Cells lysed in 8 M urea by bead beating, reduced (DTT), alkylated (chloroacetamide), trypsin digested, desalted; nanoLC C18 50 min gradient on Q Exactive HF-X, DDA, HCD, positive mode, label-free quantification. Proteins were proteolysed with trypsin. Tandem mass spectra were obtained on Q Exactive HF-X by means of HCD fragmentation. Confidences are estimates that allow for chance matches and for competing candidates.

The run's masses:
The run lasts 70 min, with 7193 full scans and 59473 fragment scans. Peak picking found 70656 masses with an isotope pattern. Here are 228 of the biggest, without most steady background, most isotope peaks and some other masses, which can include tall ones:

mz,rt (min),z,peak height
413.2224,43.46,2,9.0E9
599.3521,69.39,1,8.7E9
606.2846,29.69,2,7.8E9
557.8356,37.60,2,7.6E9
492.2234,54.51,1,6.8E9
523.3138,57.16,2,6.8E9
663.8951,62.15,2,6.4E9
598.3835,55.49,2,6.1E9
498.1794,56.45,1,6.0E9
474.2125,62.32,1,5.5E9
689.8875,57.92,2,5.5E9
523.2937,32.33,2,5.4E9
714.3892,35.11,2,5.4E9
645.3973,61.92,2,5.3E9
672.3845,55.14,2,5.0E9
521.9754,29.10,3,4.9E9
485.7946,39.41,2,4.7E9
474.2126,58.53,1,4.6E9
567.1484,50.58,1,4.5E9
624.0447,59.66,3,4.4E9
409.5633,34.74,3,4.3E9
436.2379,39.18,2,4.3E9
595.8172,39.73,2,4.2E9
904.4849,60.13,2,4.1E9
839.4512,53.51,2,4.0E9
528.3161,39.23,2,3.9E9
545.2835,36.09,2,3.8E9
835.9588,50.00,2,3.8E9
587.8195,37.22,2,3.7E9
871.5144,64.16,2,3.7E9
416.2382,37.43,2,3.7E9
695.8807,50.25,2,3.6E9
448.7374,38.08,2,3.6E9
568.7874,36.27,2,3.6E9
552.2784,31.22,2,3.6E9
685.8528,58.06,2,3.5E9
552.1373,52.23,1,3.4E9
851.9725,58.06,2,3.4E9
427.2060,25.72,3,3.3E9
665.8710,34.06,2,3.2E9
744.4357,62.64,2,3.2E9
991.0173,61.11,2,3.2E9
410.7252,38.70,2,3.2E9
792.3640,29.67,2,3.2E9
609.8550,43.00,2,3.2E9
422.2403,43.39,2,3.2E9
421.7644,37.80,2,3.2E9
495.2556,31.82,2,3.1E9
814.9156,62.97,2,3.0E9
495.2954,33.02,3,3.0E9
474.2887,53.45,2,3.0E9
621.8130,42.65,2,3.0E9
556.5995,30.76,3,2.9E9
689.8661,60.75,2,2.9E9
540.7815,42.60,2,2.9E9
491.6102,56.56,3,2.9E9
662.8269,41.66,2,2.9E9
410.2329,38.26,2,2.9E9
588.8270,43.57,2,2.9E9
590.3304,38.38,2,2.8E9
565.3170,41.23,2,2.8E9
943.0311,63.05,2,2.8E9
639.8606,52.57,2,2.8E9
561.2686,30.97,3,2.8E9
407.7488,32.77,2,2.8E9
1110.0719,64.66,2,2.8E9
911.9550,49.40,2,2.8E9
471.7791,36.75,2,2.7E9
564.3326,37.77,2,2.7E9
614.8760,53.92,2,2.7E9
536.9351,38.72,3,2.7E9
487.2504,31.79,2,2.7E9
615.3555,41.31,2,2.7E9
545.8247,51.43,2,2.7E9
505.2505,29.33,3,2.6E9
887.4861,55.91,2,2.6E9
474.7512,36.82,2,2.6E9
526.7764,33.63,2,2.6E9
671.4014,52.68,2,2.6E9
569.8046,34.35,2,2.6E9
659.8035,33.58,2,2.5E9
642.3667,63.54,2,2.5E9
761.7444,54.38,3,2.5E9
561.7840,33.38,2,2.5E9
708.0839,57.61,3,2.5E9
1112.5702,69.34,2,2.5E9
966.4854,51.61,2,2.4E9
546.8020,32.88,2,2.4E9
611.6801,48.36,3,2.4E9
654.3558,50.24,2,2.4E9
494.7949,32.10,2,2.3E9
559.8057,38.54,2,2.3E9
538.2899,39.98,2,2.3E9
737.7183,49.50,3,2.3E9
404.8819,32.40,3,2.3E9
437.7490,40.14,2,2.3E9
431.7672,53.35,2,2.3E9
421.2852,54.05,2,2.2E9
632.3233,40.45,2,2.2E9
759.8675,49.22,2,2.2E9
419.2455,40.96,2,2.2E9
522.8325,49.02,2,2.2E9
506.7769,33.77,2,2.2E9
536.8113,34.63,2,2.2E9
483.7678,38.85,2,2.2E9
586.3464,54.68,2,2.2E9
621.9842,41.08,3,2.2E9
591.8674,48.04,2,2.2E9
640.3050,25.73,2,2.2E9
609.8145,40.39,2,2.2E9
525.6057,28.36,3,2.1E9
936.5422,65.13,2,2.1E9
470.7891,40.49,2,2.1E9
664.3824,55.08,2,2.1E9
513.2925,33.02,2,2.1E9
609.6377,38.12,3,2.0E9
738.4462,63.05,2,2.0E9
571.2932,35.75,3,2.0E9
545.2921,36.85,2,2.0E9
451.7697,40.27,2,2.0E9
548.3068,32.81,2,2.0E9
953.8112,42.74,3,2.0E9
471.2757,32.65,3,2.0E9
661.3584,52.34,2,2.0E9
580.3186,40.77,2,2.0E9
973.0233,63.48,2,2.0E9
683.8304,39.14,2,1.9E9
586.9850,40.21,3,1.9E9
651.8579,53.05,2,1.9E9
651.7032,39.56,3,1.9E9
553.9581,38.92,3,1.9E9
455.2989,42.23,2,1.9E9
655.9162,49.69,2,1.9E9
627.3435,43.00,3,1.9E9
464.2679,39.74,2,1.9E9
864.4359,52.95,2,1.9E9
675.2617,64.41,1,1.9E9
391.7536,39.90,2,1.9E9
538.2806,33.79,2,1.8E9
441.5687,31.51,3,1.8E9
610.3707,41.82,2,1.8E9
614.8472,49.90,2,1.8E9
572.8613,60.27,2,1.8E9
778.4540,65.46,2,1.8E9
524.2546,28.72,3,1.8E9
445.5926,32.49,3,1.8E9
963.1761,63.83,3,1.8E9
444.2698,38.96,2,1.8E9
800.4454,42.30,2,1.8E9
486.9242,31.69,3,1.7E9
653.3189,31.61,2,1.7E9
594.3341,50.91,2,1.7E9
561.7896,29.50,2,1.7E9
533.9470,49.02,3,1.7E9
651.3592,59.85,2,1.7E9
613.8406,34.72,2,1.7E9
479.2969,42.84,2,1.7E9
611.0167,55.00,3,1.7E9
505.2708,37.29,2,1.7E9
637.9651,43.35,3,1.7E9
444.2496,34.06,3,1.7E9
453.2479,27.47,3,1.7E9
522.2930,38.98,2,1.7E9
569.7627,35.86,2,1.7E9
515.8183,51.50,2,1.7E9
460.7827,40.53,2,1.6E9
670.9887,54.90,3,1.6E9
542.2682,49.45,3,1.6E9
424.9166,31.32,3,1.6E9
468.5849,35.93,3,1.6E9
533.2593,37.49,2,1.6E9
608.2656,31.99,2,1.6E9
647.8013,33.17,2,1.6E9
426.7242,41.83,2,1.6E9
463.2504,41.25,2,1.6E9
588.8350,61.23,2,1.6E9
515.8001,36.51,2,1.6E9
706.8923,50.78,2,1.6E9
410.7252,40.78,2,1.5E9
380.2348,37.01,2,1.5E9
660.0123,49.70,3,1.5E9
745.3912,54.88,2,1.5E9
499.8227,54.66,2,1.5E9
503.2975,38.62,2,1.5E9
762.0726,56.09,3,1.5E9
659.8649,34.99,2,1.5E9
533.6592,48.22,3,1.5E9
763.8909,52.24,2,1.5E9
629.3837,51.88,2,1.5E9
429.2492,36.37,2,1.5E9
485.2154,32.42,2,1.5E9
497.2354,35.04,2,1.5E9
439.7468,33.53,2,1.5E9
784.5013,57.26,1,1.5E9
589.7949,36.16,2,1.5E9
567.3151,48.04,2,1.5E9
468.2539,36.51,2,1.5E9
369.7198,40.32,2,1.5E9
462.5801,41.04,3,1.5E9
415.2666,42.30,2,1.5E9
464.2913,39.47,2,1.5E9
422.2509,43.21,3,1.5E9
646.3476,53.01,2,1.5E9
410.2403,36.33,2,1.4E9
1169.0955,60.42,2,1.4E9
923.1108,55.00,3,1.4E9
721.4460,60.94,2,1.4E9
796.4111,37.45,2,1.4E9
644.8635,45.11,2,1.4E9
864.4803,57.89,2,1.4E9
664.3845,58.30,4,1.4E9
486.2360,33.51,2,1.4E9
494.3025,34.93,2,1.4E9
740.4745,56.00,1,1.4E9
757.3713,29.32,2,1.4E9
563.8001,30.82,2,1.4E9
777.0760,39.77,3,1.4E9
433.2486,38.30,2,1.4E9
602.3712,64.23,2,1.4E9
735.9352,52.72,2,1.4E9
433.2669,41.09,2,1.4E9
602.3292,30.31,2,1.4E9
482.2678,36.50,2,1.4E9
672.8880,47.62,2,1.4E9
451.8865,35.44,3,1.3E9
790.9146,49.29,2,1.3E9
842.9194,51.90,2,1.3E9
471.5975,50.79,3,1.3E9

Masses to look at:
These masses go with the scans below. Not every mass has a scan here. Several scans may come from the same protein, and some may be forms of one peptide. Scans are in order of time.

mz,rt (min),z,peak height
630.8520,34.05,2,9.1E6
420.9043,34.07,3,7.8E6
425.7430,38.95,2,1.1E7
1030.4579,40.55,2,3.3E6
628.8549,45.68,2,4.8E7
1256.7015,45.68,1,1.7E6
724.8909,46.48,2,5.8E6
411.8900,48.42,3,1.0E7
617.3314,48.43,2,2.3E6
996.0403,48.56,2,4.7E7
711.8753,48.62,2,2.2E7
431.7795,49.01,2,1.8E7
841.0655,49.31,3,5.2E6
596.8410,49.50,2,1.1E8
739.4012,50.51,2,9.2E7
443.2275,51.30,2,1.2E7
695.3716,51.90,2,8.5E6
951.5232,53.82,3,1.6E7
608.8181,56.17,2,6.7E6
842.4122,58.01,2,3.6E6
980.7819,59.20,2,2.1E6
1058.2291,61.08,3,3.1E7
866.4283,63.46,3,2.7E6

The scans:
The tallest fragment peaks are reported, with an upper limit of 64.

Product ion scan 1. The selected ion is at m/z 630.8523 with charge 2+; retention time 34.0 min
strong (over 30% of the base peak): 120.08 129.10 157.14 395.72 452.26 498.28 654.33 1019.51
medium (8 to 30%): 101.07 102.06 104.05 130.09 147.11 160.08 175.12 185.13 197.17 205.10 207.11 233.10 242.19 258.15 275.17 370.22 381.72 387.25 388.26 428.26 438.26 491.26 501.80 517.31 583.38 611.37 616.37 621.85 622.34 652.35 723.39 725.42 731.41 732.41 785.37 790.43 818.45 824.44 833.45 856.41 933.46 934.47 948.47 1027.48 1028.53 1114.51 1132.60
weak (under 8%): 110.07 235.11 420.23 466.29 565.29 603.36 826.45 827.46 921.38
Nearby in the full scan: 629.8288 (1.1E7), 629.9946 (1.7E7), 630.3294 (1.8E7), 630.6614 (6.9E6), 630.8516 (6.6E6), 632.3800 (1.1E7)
Plausible peptides:
1. KLADTEEVSIR, 0.85
Matched peaks:
m/z 102.06: imm. E
m/z 175.12: y1
m/z 242.19: b2
m/z 428.26: b4
m/z 603.36: y5
m/z 621.85: p-18^2
m/z 622.34: p-17^2
m/z 732.41: y6
m/z 833.45: y7
m/z 948.47: y8
m/z 1019.51: y9
m/z 1132.60: y10
Apparently also in the isolation window: RVNQLNTEDSDVELQK, charge 3, m/z 630.00; its peaks: y1 147.11, y2 275.17, b3 370.22, y3 388.26, b4 498.28, y4 517.31, b5 611.37, y5 616.37, b6 725.42, y6 731.41, y8 933.46

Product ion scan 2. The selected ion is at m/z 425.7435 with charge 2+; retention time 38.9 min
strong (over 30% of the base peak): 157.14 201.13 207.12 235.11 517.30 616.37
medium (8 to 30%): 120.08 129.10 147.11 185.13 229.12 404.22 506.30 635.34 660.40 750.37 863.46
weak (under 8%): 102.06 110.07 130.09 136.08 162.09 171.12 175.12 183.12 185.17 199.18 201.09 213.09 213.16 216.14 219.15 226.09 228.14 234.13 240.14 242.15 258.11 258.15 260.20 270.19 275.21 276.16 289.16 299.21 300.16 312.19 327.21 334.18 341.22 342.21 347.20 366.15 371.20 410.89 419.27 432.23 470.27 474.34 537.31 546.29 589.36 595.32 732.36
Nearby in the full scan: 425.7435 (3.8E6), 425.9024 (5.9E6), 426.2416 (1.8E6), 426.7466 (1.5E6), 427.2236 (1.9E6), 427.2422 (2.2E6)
Plausible peptides:
1. SFVLGAEK, 0.99
Matched peaks:
m/z 102.06: imm. E
m/z 120.08: imm. F
m/z 129.10: y1-18
m/z 130.09: y1-17
m/z 147.11: y1
m/z 171.12: internal LG
m/z 185.17: internal VL-28
m/z 201.09: internal AE
m/z 207.12: a2
m/z 213.16: internal VL
m/z 235.11: b2
m/z 242.15: internal LGA
m/z 258.11: internal GAE
m/z 258.15: y2-18
m/z 270.19: internal VLG
m/z 276.16: y2
m/z 334.18: b3
m/z 341.22: internal VLGA
m/z 347.20: y3
m/z 371.20: internal LGAE
m/z 404.22: y4
m/z 517.30: y5
m/z 616.37: y6
Apparently also in the isolation window: AIDLLDESGSKK, charge 3, m/z 425.90; its peaks: b2 185.13, y2 275.21, b3 300.16, y4 419.27, y5 506.30, y6 635.34, y7 750.37, y8 863.46

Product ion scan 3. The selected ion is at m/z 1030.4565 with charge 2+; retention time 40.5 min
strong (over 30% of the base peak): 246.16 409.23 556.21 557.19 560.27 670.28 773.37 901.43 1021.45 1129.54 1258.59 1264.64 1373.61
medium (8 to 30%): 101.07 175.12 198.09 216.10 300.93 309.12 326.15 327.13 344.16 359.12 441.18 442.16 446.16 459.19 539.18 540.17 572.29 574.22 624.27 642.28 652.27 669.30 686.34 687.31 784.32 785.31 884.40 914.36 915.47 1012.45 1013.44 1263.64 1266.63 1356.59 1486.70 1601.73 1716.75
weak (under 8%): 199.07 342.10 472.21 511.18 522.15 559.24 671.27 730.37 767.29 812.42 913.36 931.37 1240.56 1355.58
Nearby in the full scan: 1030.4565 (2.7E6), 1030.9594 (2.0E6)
Plausible peptides:
1. QSQDDIDEVEQSNYYAR, 0.99
Matched peaks:
m/z 101.07: a1
m/z 175.12: y1
m/z 198.09: b2-18
m/z 199.07: b2-17
m/z 216.10: b2
m/z 246.16: y2
m/z 326.15: b3-18
m/z 327.13: b3-17
m/z 344.16: b3
m/z 359.12: internal QDD
m/z 409.23: y3
m/z 441.18: b4-18
m/z 442.16: b4-17
m/z 446.16: internal SQDD
m/z 459.19: b4
m/z 472.21: internal QDDI
m/z 556.21: b5-18
m/z 557.19: b5-17
m/z 572.29: y4
m/z 574.22: b5
m/z 669.30: b6-18
m/z 670.28: b6-17
m/z 686.34: y5
m/z 687.31: y11^2
m/z 773.37: y6
m/z 784.32: b7-18
m/z 785.31: b7-17
m/z 884.40: y7-17
m/z 901.43: y7
m/z 913.36: b8-18
m/z 914.36: b8-17
m/z 931.37: b8
m/z 1013.44: y8-17
m/z 1021.45: p-18^2
m/z 1129.54: y9
m/z 1258.59: y10
m/z 1356.59: y11-17
m/z 1373.61: y11
m/z 1486.70: y12
m/z 1601.73: y13
m/z 1716.75: y14

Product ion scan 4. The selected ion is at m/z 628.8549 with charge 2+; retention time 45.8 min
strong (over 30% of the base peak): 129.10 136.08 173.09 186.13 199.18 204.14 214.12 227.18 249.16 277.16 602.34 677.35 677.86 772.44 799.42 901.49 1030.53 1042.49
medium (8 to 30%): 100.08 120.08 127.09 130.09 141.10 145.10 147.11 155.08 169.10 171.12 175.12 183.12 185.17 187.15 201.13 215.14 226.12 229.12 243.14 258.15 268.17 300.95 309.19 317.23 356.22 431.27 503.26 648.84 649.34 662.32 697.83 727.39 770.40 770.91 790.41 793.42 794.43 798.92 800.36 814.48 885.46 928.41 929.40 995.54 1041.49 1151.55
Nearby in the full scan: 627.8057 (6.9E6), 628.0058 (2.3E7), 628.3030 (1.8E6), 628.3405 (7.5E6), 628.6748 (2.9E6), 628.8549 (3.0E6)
Plausible peptides:
1. LLEEGLVADAAR, 0.99
Matched peaks:
m/z 175.12: y1
m/z 199.18: a2
m/z 227.18: b2
m/z 356.22: b3
m/z 503.26: y5
m/z 602.34: y6
m/z 772.44: y8
m/z 901.49: y9
m/z 1030.53: y10

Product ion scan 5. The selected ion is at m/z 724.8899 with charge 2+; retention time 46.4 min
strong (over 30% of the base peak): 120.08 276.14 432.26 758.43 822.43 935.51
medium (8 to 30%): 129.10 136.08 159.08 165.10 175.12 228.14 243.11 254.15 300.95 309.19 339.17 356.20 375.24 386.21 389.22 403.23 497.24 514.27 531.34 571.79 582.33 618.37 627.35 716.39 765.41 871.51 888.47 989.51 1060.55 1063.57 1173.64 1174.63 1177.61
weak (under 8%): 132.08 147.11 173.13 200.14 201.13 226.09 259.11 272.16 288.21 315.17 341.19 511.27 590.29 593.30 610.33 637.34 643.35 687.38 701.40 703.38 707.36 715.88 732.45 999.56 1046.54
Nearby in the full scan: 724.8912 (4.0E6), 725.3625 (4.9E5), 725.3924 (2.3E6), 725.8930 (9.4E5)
Plausible peptides:
1. ASLNQLGM(+15.99)SVGSLR, 0.99
Matched peaks:
m/z 159.08: b2
m/z 173.13: internal SL-28
m/z 175.12: y1
m/z 200.14: internal LN-28
m/z 201.13: internal SL
m/z 228.14: internal LN
m/z 243.11: internal NQ
m/z 254.15: b3-18
m/z 272.16: b3
m/z 288.21: y2
m/z 315.17: internal SLN
m/z 356.20: internal LNQ
m/z 375.24: y3
m/z 386.21: b4
m/z 432.26: y4
m/z 497.24: b5-17
m/z 514.27: b5
m/z 610.33: b6-17
m/z 618.37: y6
m/z 627.35: b6
m/z 637.34: y12-17^2
m/z 701.40: y7-64
m/z 715.88: p-18^2
m/z 716.39: p-18^2 iso1
m/z 758.43: y8-64
m/z 765.41: y7
m/z 822.43: y8
m/z 871.51: y9-64
m/z 935.51: y9
m/z 1046.54: y10-17
m/z 1063.57: y10
m/z 1177.61: y11

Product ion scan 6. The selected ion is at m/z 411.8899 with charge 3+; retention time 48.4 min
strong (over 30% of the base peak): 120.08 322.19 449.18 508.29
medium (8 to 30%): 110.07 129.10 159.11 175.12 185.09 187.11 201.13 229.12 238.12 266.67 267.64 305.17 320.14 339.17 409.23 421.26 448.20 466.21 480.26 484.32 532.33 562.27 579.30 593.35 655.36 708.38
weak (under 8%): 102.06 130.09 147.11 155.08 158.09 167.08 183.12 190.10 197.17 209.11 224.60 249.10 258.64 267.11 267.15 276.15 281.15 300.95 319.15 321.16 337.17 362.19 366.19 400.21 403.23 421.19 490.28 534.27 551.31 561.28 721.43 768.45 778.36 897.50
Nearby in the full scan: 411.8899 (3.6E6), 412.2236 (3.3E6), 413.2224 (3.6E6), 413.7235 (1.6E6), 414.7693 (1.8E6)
Plausible peptides:
1. QAHELFSVFR, 0.99
Matched peaks:
m/z 102.06: imm. E
m/z 110.07: imm. H
m/z 120.08: imm. F
m/z 158.09: y1-17
m/z 159.11: internal SV-28
m/z 175.12: y1
m/z 187.11: internal SV
m/z 209.11: internal AH
m/z 224.60: b4-18^2
m/z 249.10: internal HE-18
m/z 267.11: internal HE
m/z 281.15: b5-18^2
m/z 305.17: y2-17
m/z 319.15: b3-18
m/z 320.14: b3-17
m/z 322.19: y2
m/z 337.17: b3
m/z 421.26: y3
m/z 448.20: b4-18
m/z 449.18: b4-17
m/z 466.21: b4
m/z 490.28: y4-18
m/z 508.29: y4
m/z 561.28: b5-18
m/z 562.27: b5-17
m/z 579.30: b5
m/z 655.36: y5
m/z 768.45: y6
m/z 897.50: y7
Apparently also in the isolation window: LDLASFR, charge 2, m/z 411.24; its peaks: b2 229.12, y3 409.23, y4 480.26, y5 593.35, y6 708.38

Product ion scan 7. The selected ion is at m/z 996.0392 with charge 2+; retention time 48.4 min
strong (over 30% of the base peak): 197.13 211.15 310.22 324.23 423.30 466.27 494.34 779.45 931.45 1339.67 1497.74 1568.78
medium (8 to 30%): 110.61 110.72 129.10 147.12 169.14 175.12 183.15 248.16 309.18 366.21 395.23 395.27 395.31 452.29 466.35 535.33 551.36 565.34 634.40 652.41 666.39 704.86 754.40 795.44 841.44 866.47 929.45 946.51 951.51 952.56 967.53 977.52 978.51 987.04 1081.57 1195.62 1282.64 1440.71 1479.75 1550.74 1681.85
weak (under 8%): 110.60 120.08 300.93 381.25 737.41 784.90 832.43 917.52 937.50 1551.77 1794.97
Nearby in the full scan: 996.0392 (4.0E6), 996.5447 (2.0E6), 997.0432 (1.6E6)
Plausible peptides:
1. VPIIAGTGSNNTAETVAFTK, 0.99
Matched peaks:
m/z 120.08: imm. F
m/z 129.10: y1-18
m/z 147.12: y1
m/z 169.14: a2
m/z 183.15: internal PI-28
m/z 197.13: b2
m/z 211.15: internal PI
m/z 248.16: y2
m/z 310.22: b3
m/z 324.23: internal PII
m/z 395.23: y3
m/z 395.27: internal PIIA
m/z 423.30: b4
m/z 452.29: internal PIIAG
m/z 466.27: y4
m/z 466.35: a5
m/z 494.34: b5
m/z 551.36: b6
m/z 565.34: y5
m/z 634.40: b7-18
m/z 652.41: b7
m/z 666.39: y6
m/z 784.90: y16^2
m/z 795.44: y7
m/z 832.43: y17-18^2
m/z 841.44: y17^2
m/z 866.47: y8
m/z 937.50: y19-18^2
m/z 946.51: y19^2
m/z 967.53: y9
m/z 987.04: p-18^2
m/z 1081.57: y10
m/z 1195.62: y11
m/z 1282.64: y12
m/z 1339.67: y13
m/z 1440.71: y14
m/z 1497.74: y15
m/z 1568.78: y16
m/z 1681.85: y17

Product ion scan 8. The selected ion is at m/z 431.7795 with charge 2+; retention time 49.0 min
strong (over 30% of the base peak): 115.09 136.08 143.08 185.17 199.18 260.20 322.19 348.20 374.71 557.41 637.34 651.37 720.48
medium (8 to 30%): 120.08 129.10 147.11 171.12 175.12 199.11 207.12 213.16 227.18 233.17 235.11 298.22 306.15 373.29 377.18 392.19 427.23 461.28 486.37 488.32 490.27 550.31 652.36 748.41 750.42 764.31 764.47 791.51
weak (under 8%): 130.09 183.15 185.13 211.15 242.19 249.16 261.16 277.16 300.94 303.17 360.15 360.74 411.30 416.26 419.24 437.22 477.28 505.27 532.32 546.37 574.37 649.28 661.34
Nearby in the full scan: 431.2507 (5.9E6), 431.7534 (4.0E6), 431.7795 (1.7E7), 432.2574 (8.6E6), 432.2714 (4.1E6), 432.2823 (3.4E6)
Plausible peptides:
1. AAYALLLK, 0.99
Matched peaks:
m/z 115.09: a2
m/z 129.10: y1-18
m/z 130.09: y1-17
m/z 136.08: imm. Y
m/z 143.08: b2
m/z 147.11: y1
m/z 185.13: internal AL
m/z 199.18: internal LL-28
m/z 207.12: internal AY-28
m/z 227.18: internal LL
m/z 235.11: internal AY
m/z 242.19: y2-18
m/z 260.20: y2
m/z 298.22: internal ALL
m/z 306.15: b3
m/z 348.20: internal YAL
m/z 360.74: y6^2
m/z 373.29: y3
m/z 377.18: b4
m/z 411.30: internal ALLL
m/z 419.24: internal AYAL
m/z 461.28: internal YALL
m/z 486.37: y4
m/z 490.27: b5
m/z 557.41: y5
m/z 720.48: y6
m/z 791.51: y7

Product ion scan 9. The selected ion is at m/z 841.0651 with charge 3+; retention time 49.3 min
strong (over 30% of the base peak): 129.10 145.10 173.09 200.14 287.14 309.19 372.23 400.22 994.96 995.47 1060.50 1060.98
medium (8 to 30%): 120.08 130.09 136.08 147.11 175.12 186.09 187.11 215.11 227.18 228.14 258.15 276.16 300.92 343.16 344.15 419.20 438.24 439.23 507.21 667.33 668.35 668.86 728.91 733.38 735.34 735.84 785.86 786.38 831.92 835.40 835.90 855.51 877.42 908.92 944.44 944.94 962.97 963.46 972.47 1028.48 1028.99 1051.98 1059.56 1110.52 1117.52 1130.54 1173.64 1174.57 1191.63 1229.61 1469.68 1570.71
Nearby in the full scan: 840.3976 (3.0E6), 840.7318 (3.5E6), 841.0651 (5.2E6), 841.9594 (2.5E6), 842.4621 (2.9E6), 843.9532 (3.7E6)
Plausible peptides:
1. TANIMTAM(+15.99)VTPFDDRGDIDYEK as its M+2 isotope, 0.99
Matched peaks:
m/z 120.08: imm. F
m/z 129.10: y1-18
m/z 130.09: y1-17
m/z 136.08: imm. Y
m/z 145.10: a2
m/z 147.11: y1
m/z 173.09: b2
m/z 186.09: internal AN
m/z 200.14: internal NI-28
m/z 228.14: internal NI
m/z 258.15: y2-18
m/z 276.16: y2
m/z 287.14: b3
m/z 344.15: internal DID
m/z 372.23: a4
m/z 400.22: b4
m/z 419.20: internal TAM(+15.99)V
m/z 439.23: y3
m/z 507.21: internal DIDY
m/z 667.33: y5
m/z 735.34: y12^2
m/z 735.84: y12^2 iso1
m/z 785.86: y13^2
m/z 835.40: y14^2
m/z 835.90: y14^2 iso1
m/z 908.92: y15^2
m/z 944.44: y16^2
m/z 944.94: y16^2 iso1
m/z 962.97: y17-64^2
m/z 963.46: y17-64^2 iso1
m/z 994.96: y17^2
m/z 995.47: y17^2 iso1
m/z 1110.52: y9
m/z 1130.54: b11-17
m/z 1469.68: y12
m/z 1570.71: y13

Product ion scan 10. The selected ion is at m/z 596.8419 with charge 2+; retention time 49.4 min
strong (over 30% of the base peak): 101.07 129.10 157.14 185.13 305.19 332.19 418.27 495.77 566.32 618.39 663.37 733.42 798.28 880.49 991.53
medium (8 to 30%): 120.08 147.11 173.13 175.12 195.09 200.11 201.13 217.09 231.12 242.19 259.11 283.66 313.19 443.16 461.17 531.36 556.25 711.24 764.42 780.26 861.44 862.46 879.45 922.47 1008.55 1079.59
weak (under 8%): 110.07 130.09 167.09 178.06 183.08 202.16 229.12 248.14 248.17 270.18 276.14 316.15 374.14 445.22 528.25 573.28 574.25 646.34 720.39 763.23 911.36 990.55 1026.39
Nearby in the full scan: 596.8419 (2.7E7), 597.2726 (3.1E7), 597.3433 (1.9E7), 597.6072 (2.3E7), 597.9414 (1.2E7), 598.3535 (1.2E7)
Plausible peptides:
1. LAQFDSIIGTK, 0.99
Matched peaks:
m/z 101.07: imm. Q
m/z 120.08: imm. F
m/z 129.10: y1-18
m/z 130.09: y1-17
m/z 147.11: y1
m/z 157.14: a2
m/z 173.13: internal SI-28
m/z 185.13: b2
m/z 200.11: internal AQ
m/z 201.13: internal SI
m/z 276.14: internal QF
m/z 305.19: y3
m/z 313.19: b3
m/z 316.15: internal DSI
m/z 418.27: y4
m/z 495.77: y9-18^2
m/z 531.36: y5
m/z 618.39: y6
m/z 733.42: y7
m/z 880.49: y8
m/z 990.55: y9-18
m/z 991.53: y9-17
m/z 1008.55: y9
m/z 1079.59: y10
Apparently also in the isolation window: GHGNDDDSLDTPPFFR, charge 3, m/z 597.27; its peaks: y1 175.12, b2 195.09, y4 566.32, y5 663.37, b7 711.24, y6 764.42, b8 798.28, y7 879.45, b9 911.36, b10 1026.39

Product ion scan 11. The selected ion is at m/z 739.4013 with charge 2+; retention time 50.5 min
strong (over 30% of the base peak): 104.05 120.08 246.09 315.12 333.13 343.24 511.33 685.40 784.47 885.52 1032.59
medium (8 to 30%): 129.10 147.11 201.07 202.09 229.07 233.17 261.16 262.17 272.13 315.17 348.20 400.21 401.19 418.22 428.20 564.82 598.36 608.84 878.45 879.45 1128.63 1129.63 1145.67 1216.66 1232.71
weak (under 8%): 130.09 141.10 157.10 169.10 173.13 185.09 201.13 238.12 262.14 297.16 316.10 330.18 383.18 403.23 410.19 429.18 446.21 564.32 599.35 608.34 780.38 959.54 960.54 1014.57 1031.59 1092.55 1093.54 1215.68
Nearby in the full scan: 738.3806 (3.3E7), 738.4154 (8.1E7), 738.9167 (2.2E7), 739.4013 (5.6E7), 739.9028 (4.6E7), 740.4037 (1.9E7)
Plausible peptides:
1. MNSLFTVSSPAPVK, 0.99
Matched peaks:
m/z 104.05: imm. M
m/z 120.08: imm. F
m/z 129.10: y1-18
m/z 130.09: y1-17
m/z 141.10: internal PA-28
m/z 147.11: y1
m/z 157.10: internal SP-28
m/z 169.10: internal PA
m/z 173.13: internal SL-28
m/z 185.09: internal SP
m/z 201.13: internal SL
m/z 202.09: internal NS
m/z 229.07: b2-17
m/z 233.17: internal LF-28
m/z 246.09: b2
m/z 261.16: internal LF
m/z 272.13: internal SSP
m/z 297.16: internal NSL-18
m/z 315.12: b3-18
m/z 315.17: internal NSL
m/z 316.10: b3-17
m/z 330.18: internal SLF-18
m/z 333.13: b3
m/z 343.24: y3
m/z 348.20: internal SLF
m/z 418.22: a4
m/z 428.20: b4-18
m/z 429.18: b4-17
m/z 446.21: b4
m/z 511.33: y5
m/z 598.36: y6
m/z 685.40: y7
m/z 784.47: y8
m/z 885.52: y9
m/z 1014.57: y10-18
m/z 1032.59: y10
m/z 1145.67: y11
m/z 1215.68: y12-17
m/z 1232.71: y12

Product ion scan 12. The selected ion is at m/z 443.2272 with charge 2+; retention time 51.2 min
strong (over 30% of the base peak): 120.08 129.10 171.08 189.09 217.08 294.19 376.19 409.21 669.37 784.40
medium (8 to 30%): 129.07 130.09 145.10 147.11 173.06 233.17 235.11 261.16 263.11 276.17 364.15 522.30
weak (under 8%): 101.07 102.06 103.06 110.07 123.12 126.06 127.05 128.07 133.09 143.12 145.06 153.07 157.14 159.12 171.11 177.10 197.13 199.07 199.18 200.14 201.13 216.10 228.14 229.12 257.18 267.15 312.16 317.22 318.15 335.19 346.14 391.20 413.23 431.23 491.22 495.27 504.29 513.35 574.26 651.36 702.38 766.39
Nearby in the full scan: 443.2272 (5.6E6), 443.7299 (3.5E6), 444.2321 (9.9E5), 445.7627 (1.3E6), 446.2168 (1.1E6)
Plausible peptides:
1. TDFLDFK, 0.99
Matched peaks:
m/z 120.08: imm. F
m/z 129.10: y1-18
m/z 130.09: y1-17
m/z 147.11: y1
m/z 189.09: a2
m/z 199.07: b2-18
m/z 201.13: internal LD-28
m/z 217.08: b2
m/z 229.12: internal LD
m/z 233.17: internal FL-28
m/z 235.11: internal DF-28
m/z 261.16: internal FL
m/z 263.11: internal DF
m/z 276.17: y2-18
m/z 294.19: y2
m/z 335.19: y5^2
m/z 346.14: b3-18
m/z 364.15: b3
m/z 376.19: internal DFL
m/z 391.20: y3-18
m/z 409.21: y3
m/z 491.22: internal DFLD
m/z 504.29: y4-18
m/z 522.30: y4
m/z 574.26: b5-18
m/z 651.36: y5-18
m/z 669.37: y5
m/z 766.39: y6-18
m/z 784.40: y6

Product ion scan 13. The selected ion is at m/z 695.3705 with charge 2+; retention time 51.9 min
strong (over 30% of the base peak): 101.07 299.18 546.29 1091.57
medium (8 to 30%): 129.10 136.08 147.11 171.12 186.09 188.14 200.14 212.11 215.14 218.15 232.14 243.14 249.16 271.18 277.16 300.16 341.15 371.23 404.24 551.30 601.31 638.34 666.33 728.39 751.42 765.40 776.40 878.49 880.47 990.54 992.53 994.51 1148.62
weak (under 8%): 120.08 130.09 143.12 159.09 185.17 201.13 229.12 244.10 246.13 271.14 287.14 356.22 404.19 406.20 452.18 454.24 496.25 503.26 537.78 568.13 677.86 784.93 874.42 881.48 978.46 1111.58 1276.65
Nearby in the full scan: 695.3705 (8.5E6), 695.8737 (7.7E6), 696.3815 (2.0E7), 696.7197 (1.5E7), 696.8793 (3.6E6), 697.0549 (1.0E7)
Plausible peptides:
1. LGQPNEISFWAK, 0.99
Matched peaks:
m/z 101.07: imm. Q
m/z 120.08: imm. F
m/z 129.10: y1-18
m/z 130.09: y1-17
m/z 143.12: a2
m/z 147.11: y1
m/z 159.09: imm. W
m/z 171.12: b2
m/z 186.09: internal GQ
m/z 200.14: y2-18
m/z 201.13: y2-17
m/z 212.11: internal PN
m/z 218.15: y2
m/z 244.10: internal NE
m/z 271.18: a3
m/z 299.18: b3
m/z 341.15: internal PNE
m/z 454.24: internal PNEI
m/z 537.78: y9-17^2
m/z 546.29: y9^2
m/z 551.30: y4
m/z 601.31: y10-18^2
m/z 638.34: y5
m/z 751.42: y6
m/z 880.47: y7
m/z 994.51: y8
m/z 1091.57: y9
m/z 1276.65: y11
Apparently also in the isolation window: LEGVNLVYVGDGR, charge 2, m/z 695.88; its peaks: y2 232.14, b2 243.14, b3 300.16, y4 404.19, y5 503.26, y6 666.33, y7 765.40, y8 878.49, y9 992.53, y11 1148.62

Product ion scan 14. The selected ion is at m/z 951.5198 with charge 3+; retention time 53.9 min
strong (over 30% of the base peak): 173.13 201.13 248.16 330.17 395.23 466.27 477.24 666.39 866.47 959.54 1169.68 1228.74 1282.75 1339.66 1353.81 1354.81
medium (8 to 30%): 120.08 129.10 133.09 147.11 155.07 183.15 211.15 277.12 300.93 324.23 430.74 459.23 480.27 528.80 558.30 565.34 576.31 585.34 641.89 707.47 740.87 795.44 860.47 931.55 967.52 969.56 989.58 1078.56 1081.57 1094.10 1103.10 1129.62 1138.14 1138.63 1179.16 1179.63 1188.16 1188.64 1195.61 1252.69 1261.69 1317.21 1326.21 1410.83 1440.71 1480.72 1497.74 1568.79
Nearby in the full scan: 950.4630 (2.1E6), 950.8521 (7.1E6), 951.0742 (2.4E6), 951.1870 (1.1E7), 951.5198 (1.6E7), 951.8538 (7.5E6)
Plausible peptides:
1. TVEFVAGRVPIIAGTGSNNTAETVAFTK as its M+2 isotope, 0.99
Matched peaks:
m/z 120.08: imm. F
m/z 129.10: y1-18
m/z 147.11: y1
m/z 173.13: a2
m/z 183.15: internal PI-28
m/z 201.13: b2
m/z 211.15: internal PI
m/z 248.16: y2
m/z 277.12: internal EF
m/z 324.23: internal PII
m/z 330.17: b3
m/z 395.23: y3
m/z 430.74: b8^2
m/z 459.23: b4-18
m/z 466.27: y4
m/z 477.24: b4
m/z 480.27: b9^2
m/z 528.80: b10^2
m/z 558.30: b5-18
m/z 565.34: y5
m/z 576.31: b5
m/z 585.34: b11^2
m/z 641.89: b12^2
m/z 666.39: y6
m/z 795.44: y7
m/z 860.47: b8
m/z 866.47: y8
m/z 931.55: a9
m/z 959.54: b9
m/z 967.52: y9
m/z 1081.57: y10
m/z 1094.10: y22-17^2
m/z 1169.68: b11
m/z 1195.61: y11
m/z 1252.69: y25-17^2
m/z 1339.66: y13
m/z 1353.81: b13
m/z 1354.81: b13 iso1
m/z 1410.83: b14
m/z 1440.71: y14
m/z 1480.72: y15-17
m/z 1497.74: y15
m/z 1568.79: y16

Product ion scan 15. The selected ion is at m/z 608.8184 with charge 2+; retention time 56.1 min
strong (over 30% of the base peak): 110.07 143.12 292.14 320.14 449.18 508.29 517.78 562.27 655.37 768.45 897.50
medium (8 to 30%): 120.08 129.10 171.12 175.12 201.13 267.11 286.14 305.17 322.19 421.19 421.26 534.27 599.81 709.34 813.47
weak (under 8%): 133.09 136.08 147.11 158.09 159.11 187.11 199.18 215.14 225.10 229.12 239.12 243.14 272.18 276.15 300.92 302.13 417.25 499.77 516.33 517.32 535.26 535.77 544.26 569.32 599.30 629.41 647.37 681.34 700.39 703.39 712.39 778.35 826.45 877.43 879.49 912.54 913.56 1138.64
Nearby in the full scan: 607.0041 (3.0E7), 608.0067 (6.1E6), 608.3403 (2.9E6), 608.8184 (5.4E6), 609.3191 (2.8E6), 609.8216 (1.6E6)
Compared with scan 6, the neutral mass is about 17.03 Da lighter. The peaks in common include scan 6's y1, y2, y3, y4, y5, y6 and y7. Moved by the same mass: scan 6's b3 to 320.14, b4 to 449.18, b5 to 562.27.
Plausible peptides:
1. (-17.03)-QAHELFSVFR, 0.99
Matched peaks:
m/z 110.07: imm. H
m/z 120.08: imm. F
m/z 158.09: y1-17
m/z 159.11: internal SV-28
m/z 175.12: y1
m/z 187.11: internal SV
m/z 215.14: internal EL-28
m/z 239.12: internal HE-28
m/z 243.14: internal EL
m/z 267.11: internal HE
m/z 292.14: a3
m/z 302.13: b3-18
m/z 305.17: y2-17
m/z 320.14: b3
m/z 322.19: y2
m/z 421.19: a4
m/z 421.26: y3
m/z 449.18: b4
m/z 508.29: y4
m/z 517.78: y8^2
m/z 534.27: a5
m/z 544.26: b5-18
m/z 562.27: b5
m/z 599.81: p-18^2
m/z 655.37: y5
m/z 681.34: a6
m/z 709.34: b6
m/z 768.45: y6
m/z 877.43: b8-18
m/z 879.49: y7-18
m/z 897.50: y7

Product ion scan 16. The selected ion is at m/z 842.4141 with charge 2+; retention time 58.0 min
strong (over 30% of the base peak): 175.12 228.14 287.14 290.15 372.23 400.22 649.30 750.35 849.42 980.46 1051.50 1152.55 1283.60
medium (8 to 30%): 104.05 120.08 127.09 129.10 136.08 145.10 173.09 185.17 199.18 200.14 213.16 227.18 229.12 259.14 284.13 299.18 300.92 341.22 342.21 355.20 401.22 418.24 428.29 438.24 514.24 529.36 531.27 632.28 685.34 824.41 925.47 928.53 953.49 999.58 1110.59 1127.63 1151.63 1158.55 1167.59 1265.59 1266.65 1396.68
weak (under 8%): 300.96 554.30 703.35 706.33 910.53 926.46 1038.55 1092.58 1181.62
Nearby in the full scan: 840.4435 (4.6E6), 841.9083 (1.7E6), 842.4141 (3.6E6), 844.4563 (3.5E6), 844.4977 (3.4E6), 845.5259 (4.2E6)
Plausible peptides:
1. TANIMTAMVTPFDDR as its M+1 isotope, 0.99
Matched peaks:
m/z 104.05: imm. M
m/z 120.08: imm. F
m/z 145.10: a2
m/z 173.09: b2
m/z 175.12: y1
m/z 200.14: internal NI-28
m/z 228.14: internal NI
m/z 259.14: a3
m/z 287.14: b3
m/z 290.15: y2
m/z 299.18: internal ANI
m/z 372.23: a4
m/z 400.22: b4
m/z 514.24: b5-17
m/z 531.27: b5
m/z 649.30: y5
m/z 685.34: b7-18
m/z 703.35: b7
m/z 750.35: y6
m/z 849.42: y7
m/z 980.46: y8
m/z 1051.50: y9
m/z 1152.55: y10
m/z 1265.59: y11-18
m/z 1283.60: y11
m/z 1396.68: y12

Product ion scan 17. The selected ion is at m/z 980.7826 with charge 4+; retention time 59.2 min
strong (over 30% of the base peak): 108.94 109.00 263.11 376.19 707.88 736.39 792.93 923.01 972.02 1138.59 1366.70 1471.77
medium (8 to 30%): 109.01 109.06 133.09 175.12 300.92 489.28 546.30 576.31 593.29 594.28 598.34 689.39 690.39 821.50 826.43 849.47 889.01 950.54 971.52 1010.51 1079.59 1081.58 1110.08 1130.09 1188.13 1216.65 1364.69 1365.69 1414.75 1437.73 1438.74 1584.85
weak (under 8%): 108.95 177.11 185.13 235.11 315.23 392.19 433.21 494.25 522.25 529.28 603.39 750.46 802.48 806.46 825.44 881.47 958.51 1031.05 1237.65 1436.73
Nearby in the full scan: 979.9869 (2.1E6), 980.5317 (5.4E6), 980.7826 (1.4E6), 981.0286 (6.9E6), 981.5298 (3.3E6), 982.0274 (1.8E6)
Plausible peptides:
1. ALIDYLLAN(+0.98)GTQGLVVGGTTGESPTLTHDEKLTLYQK as its M+2 isotope, 0.70
2. ALIDYLLANGTQGLVVGGTTGESPTLTHDEKLTLYQK as its M+3 isotope, 0.15
Matched peaks, taking the likeliest candidate:
m/z 185.13: b2
m/z 392.19: internal IDY
m/z 576.31: b5
m/z 689.39: b6
m/z 736.39: y12-17^2
m/z 802.48: b7
m/z 825.44: y23^3
m/z 958.51: y27^3
m/z 971.52: b9-17
m/z 972.02: y17-17^2
m/z 1031.05: y18^2
m/z 1081.58: y19^2
m/z 1110.08: y20^2
m/z 1130.09: y21-17^2
m/z 1138.59: y21^2
m/z 1188.13: y22^2
m/z 1237.65: y23^2

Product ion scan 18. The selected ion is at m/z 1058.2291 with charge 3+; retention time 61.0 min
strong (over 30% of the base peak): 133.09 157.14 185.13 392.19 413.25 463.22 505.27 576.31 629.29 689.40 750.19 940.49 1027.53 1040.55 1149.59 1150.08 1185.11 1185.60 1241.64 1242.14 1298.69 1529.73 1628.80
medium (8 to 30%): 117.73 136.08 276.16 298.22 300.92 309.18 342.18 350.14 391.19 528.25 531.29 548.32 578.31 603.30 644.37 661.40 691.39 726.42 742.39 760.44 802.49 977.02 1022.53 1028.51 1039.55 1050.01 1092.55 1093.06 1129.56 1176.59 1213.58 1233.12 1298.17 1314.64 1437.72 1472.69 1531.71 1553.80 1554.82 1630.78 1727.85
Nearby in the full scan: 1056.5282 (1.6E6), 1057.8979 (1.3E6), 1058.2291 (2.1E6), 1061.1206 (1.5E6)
Plausible peptides:
1. ALIDYLLAN(+0.98)GTQGLVVGGTTGESPTLTHDEK as its M+1 isotope, 0.45
2. ALIDYLLANGTQGLVVGGTTGESPTLTHDEK as its M+2 isotope, 0.40
Matched peaks, taking the likeliest candidate:
m/z 136.08: imm. Y
m/z 157.14: a2
m/z 185.13: b2
m/z 276.16: y2
m/z 298.22: b3
m/z 391.19: y3
m/z 392.19: internal IDY
m/z 413.25: b4
m/z 505.27: internal LIDY
m/z 528.25: y4
m/z 548.32: a5
m/z 576.31: b5
m/z 629.29: y5
m/z 661.40: a6
m/z 689.40: b6
m/z 742.39: y6
m/z 802.49: b7
m/z 940.49: y8
m/z 1027.53: y9
m/z 1092.55: y22^2
m/z 1093.06: y22^2 iso1
m/z 1150.08: y23^2
m/z 1176.59: y24-18^2
m/z 1185.60: y24^2
m/z 1213.58: y11
m/z 1233.12: y25-18^2
m/z 1242.14: y25^2
m/z 1298.69: y26^2
m/z 1314.64: y12
m/z 1437.72: y28^2
m/z 1472.69: y14
m/z 1529.73: y15
m/z 1628.80: y16
m/z 1727.85: y17

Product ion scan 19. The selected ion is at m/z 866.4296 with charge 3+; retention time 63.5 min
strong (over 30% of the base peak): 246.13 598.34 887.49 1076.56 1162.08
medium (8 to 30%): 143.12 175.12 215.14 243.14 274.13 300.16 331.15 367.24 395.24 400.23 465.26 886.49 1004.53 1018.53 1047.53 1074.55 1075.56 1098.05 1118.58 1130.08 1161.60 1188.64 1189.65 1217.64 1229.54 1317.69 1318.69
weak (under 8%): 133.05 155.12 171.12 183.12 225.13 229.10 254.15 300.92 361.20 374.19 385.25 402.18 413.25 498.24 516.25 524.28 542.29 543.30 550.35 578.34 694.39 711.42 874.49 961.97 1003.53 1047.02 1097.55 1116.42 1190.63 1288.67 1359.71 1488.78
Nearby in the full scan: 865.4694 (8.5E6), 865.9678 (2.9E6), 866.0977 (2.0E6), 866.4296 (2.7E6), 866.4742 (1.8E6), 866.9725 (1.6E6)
Plausible peptides:
1. C(+57.02)IGATGIISVASHVLGNEM(+15.99)AEMYR as its M+2 isotope, 0.55
2. C(+57.02)IGATGIISVASHVLGNEMAEM(+15.99)YR as its M+2 isotope, 0.35
Matched peaks, taking the likeliest candidate:
m/z 133.05: a1
m/z 175.12: y1
m/z 246.13: a2
m/z 274.13: b2
m/z 331.15: b3
m/z 402.18: b4
m/z 961.97: y17^2
m/z 1047.02: y19^2
m/z 1047.53: y19^2 iso1
m/z 1097.55: y20^2
m/z 1098.05: y20^2 iso1
m/z 1229.54: y10

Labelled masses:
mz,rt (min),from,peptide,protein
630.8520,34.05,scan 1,KLADTEEVSIR,Na+/H+ antiporter (A0A2R8A1H5)
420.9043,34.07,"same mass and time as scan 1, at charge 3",KLADTEEVSIR,Na+/H+ antiporter (A0A2R8A1H5)
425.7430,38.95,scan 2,SFVLGAEK,Na+/H+ antiporter (A0A2R8A1H5)
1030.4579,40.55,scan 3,QSQDDIDEVEQSNYYAR,Na+/H+ antiporter (A0A2R8A1H5)
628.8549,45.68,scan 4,LLEEGLVADAAR,dapA
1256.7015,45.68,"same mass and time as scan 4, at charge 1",LLEEGLVADAAR,dapA
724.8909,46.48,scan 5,ASLNQLGM(+15.99)SVGSLR,dapA
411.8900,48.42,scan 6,QAHELFSVFR,Na+/H+ antiporter (A0A2R8A1H5)
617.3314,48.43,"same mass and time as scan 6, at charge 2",QAHELFSVFR,Na+/H+ antiporter (A0A2R8A1H5)
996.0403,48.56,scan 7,VPIIAGTGSNNTAETVAFTK,dapA
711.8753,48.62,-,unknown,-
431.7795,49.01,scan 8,AAYALLLK,Na+/H+ antiporter (A0A2R8A1H5)
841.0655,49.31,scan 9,TANIMTAM(+15.99)VTPFDDRGDIDYEK as its M+2 isotope,dapA
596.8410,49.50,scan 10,LAQFDSIIGTK,dapA
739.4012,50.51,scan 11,MNSLFTVSSPAPVK,dapA
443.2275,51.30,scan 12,TDFLDFK,Na+/H+ antiporter (A0A2R8A1H5)
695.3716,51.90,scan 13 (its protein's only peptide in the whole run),LGQPNEISFWAK,3-oxoacyl-ACP reductase (A0A7Z8CWL8) (rests on one peptide)
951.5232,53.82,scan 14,TVEFVAGRVPIIAGTGSNNTAETVAFTK as its M+2 isotope,dapA
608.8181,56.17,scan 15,(-17.03)-QAHELFSVFR,Na+/H+ antiporter (A0A2R8A1H5)
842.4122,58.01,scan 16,TANIMTAMVTPFDDR as its M+1 isotope,dapA
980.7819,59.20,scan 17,ALIDYLLAN(+0.98)GTQGLVVGGTTGESPTLTHDEKLTLYQK as its M+2 isotope (uncertain),dapA
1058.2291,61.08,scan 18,ALIDYLLAN(+0.98)GTQGLVVGGTTGESPTLTHDEK as its M+1 isotope (uncertain),dapA
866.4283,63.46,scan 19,C(+57.02)IGATGIISVASHVLGNEM(+15.99)AEMYR as its M+2 isotope (site uncertain),dapA

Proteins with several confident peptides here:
- Scans 1, 2, 3, 6, 8, 12 and 15: 6 peptides of Na+/H+ antiporter (CKN69_12475, A0A2R8A1H5). These scans cover residues 352-359, 440-454, 482-492, 526-535 and 629-645 of its 689 residues.
- Scans 4, 5, 7, 9, 10, 11, 14, 16, 17, 18 and 19: 11 peptides of 4-hydroxy-tetrahydrodipicolinate synthase (dapA, A0A7Z8CXJ9). These scans cover residues 5-26, 29-93, 155-165, 199-234 and 243-270 of its 290 residues.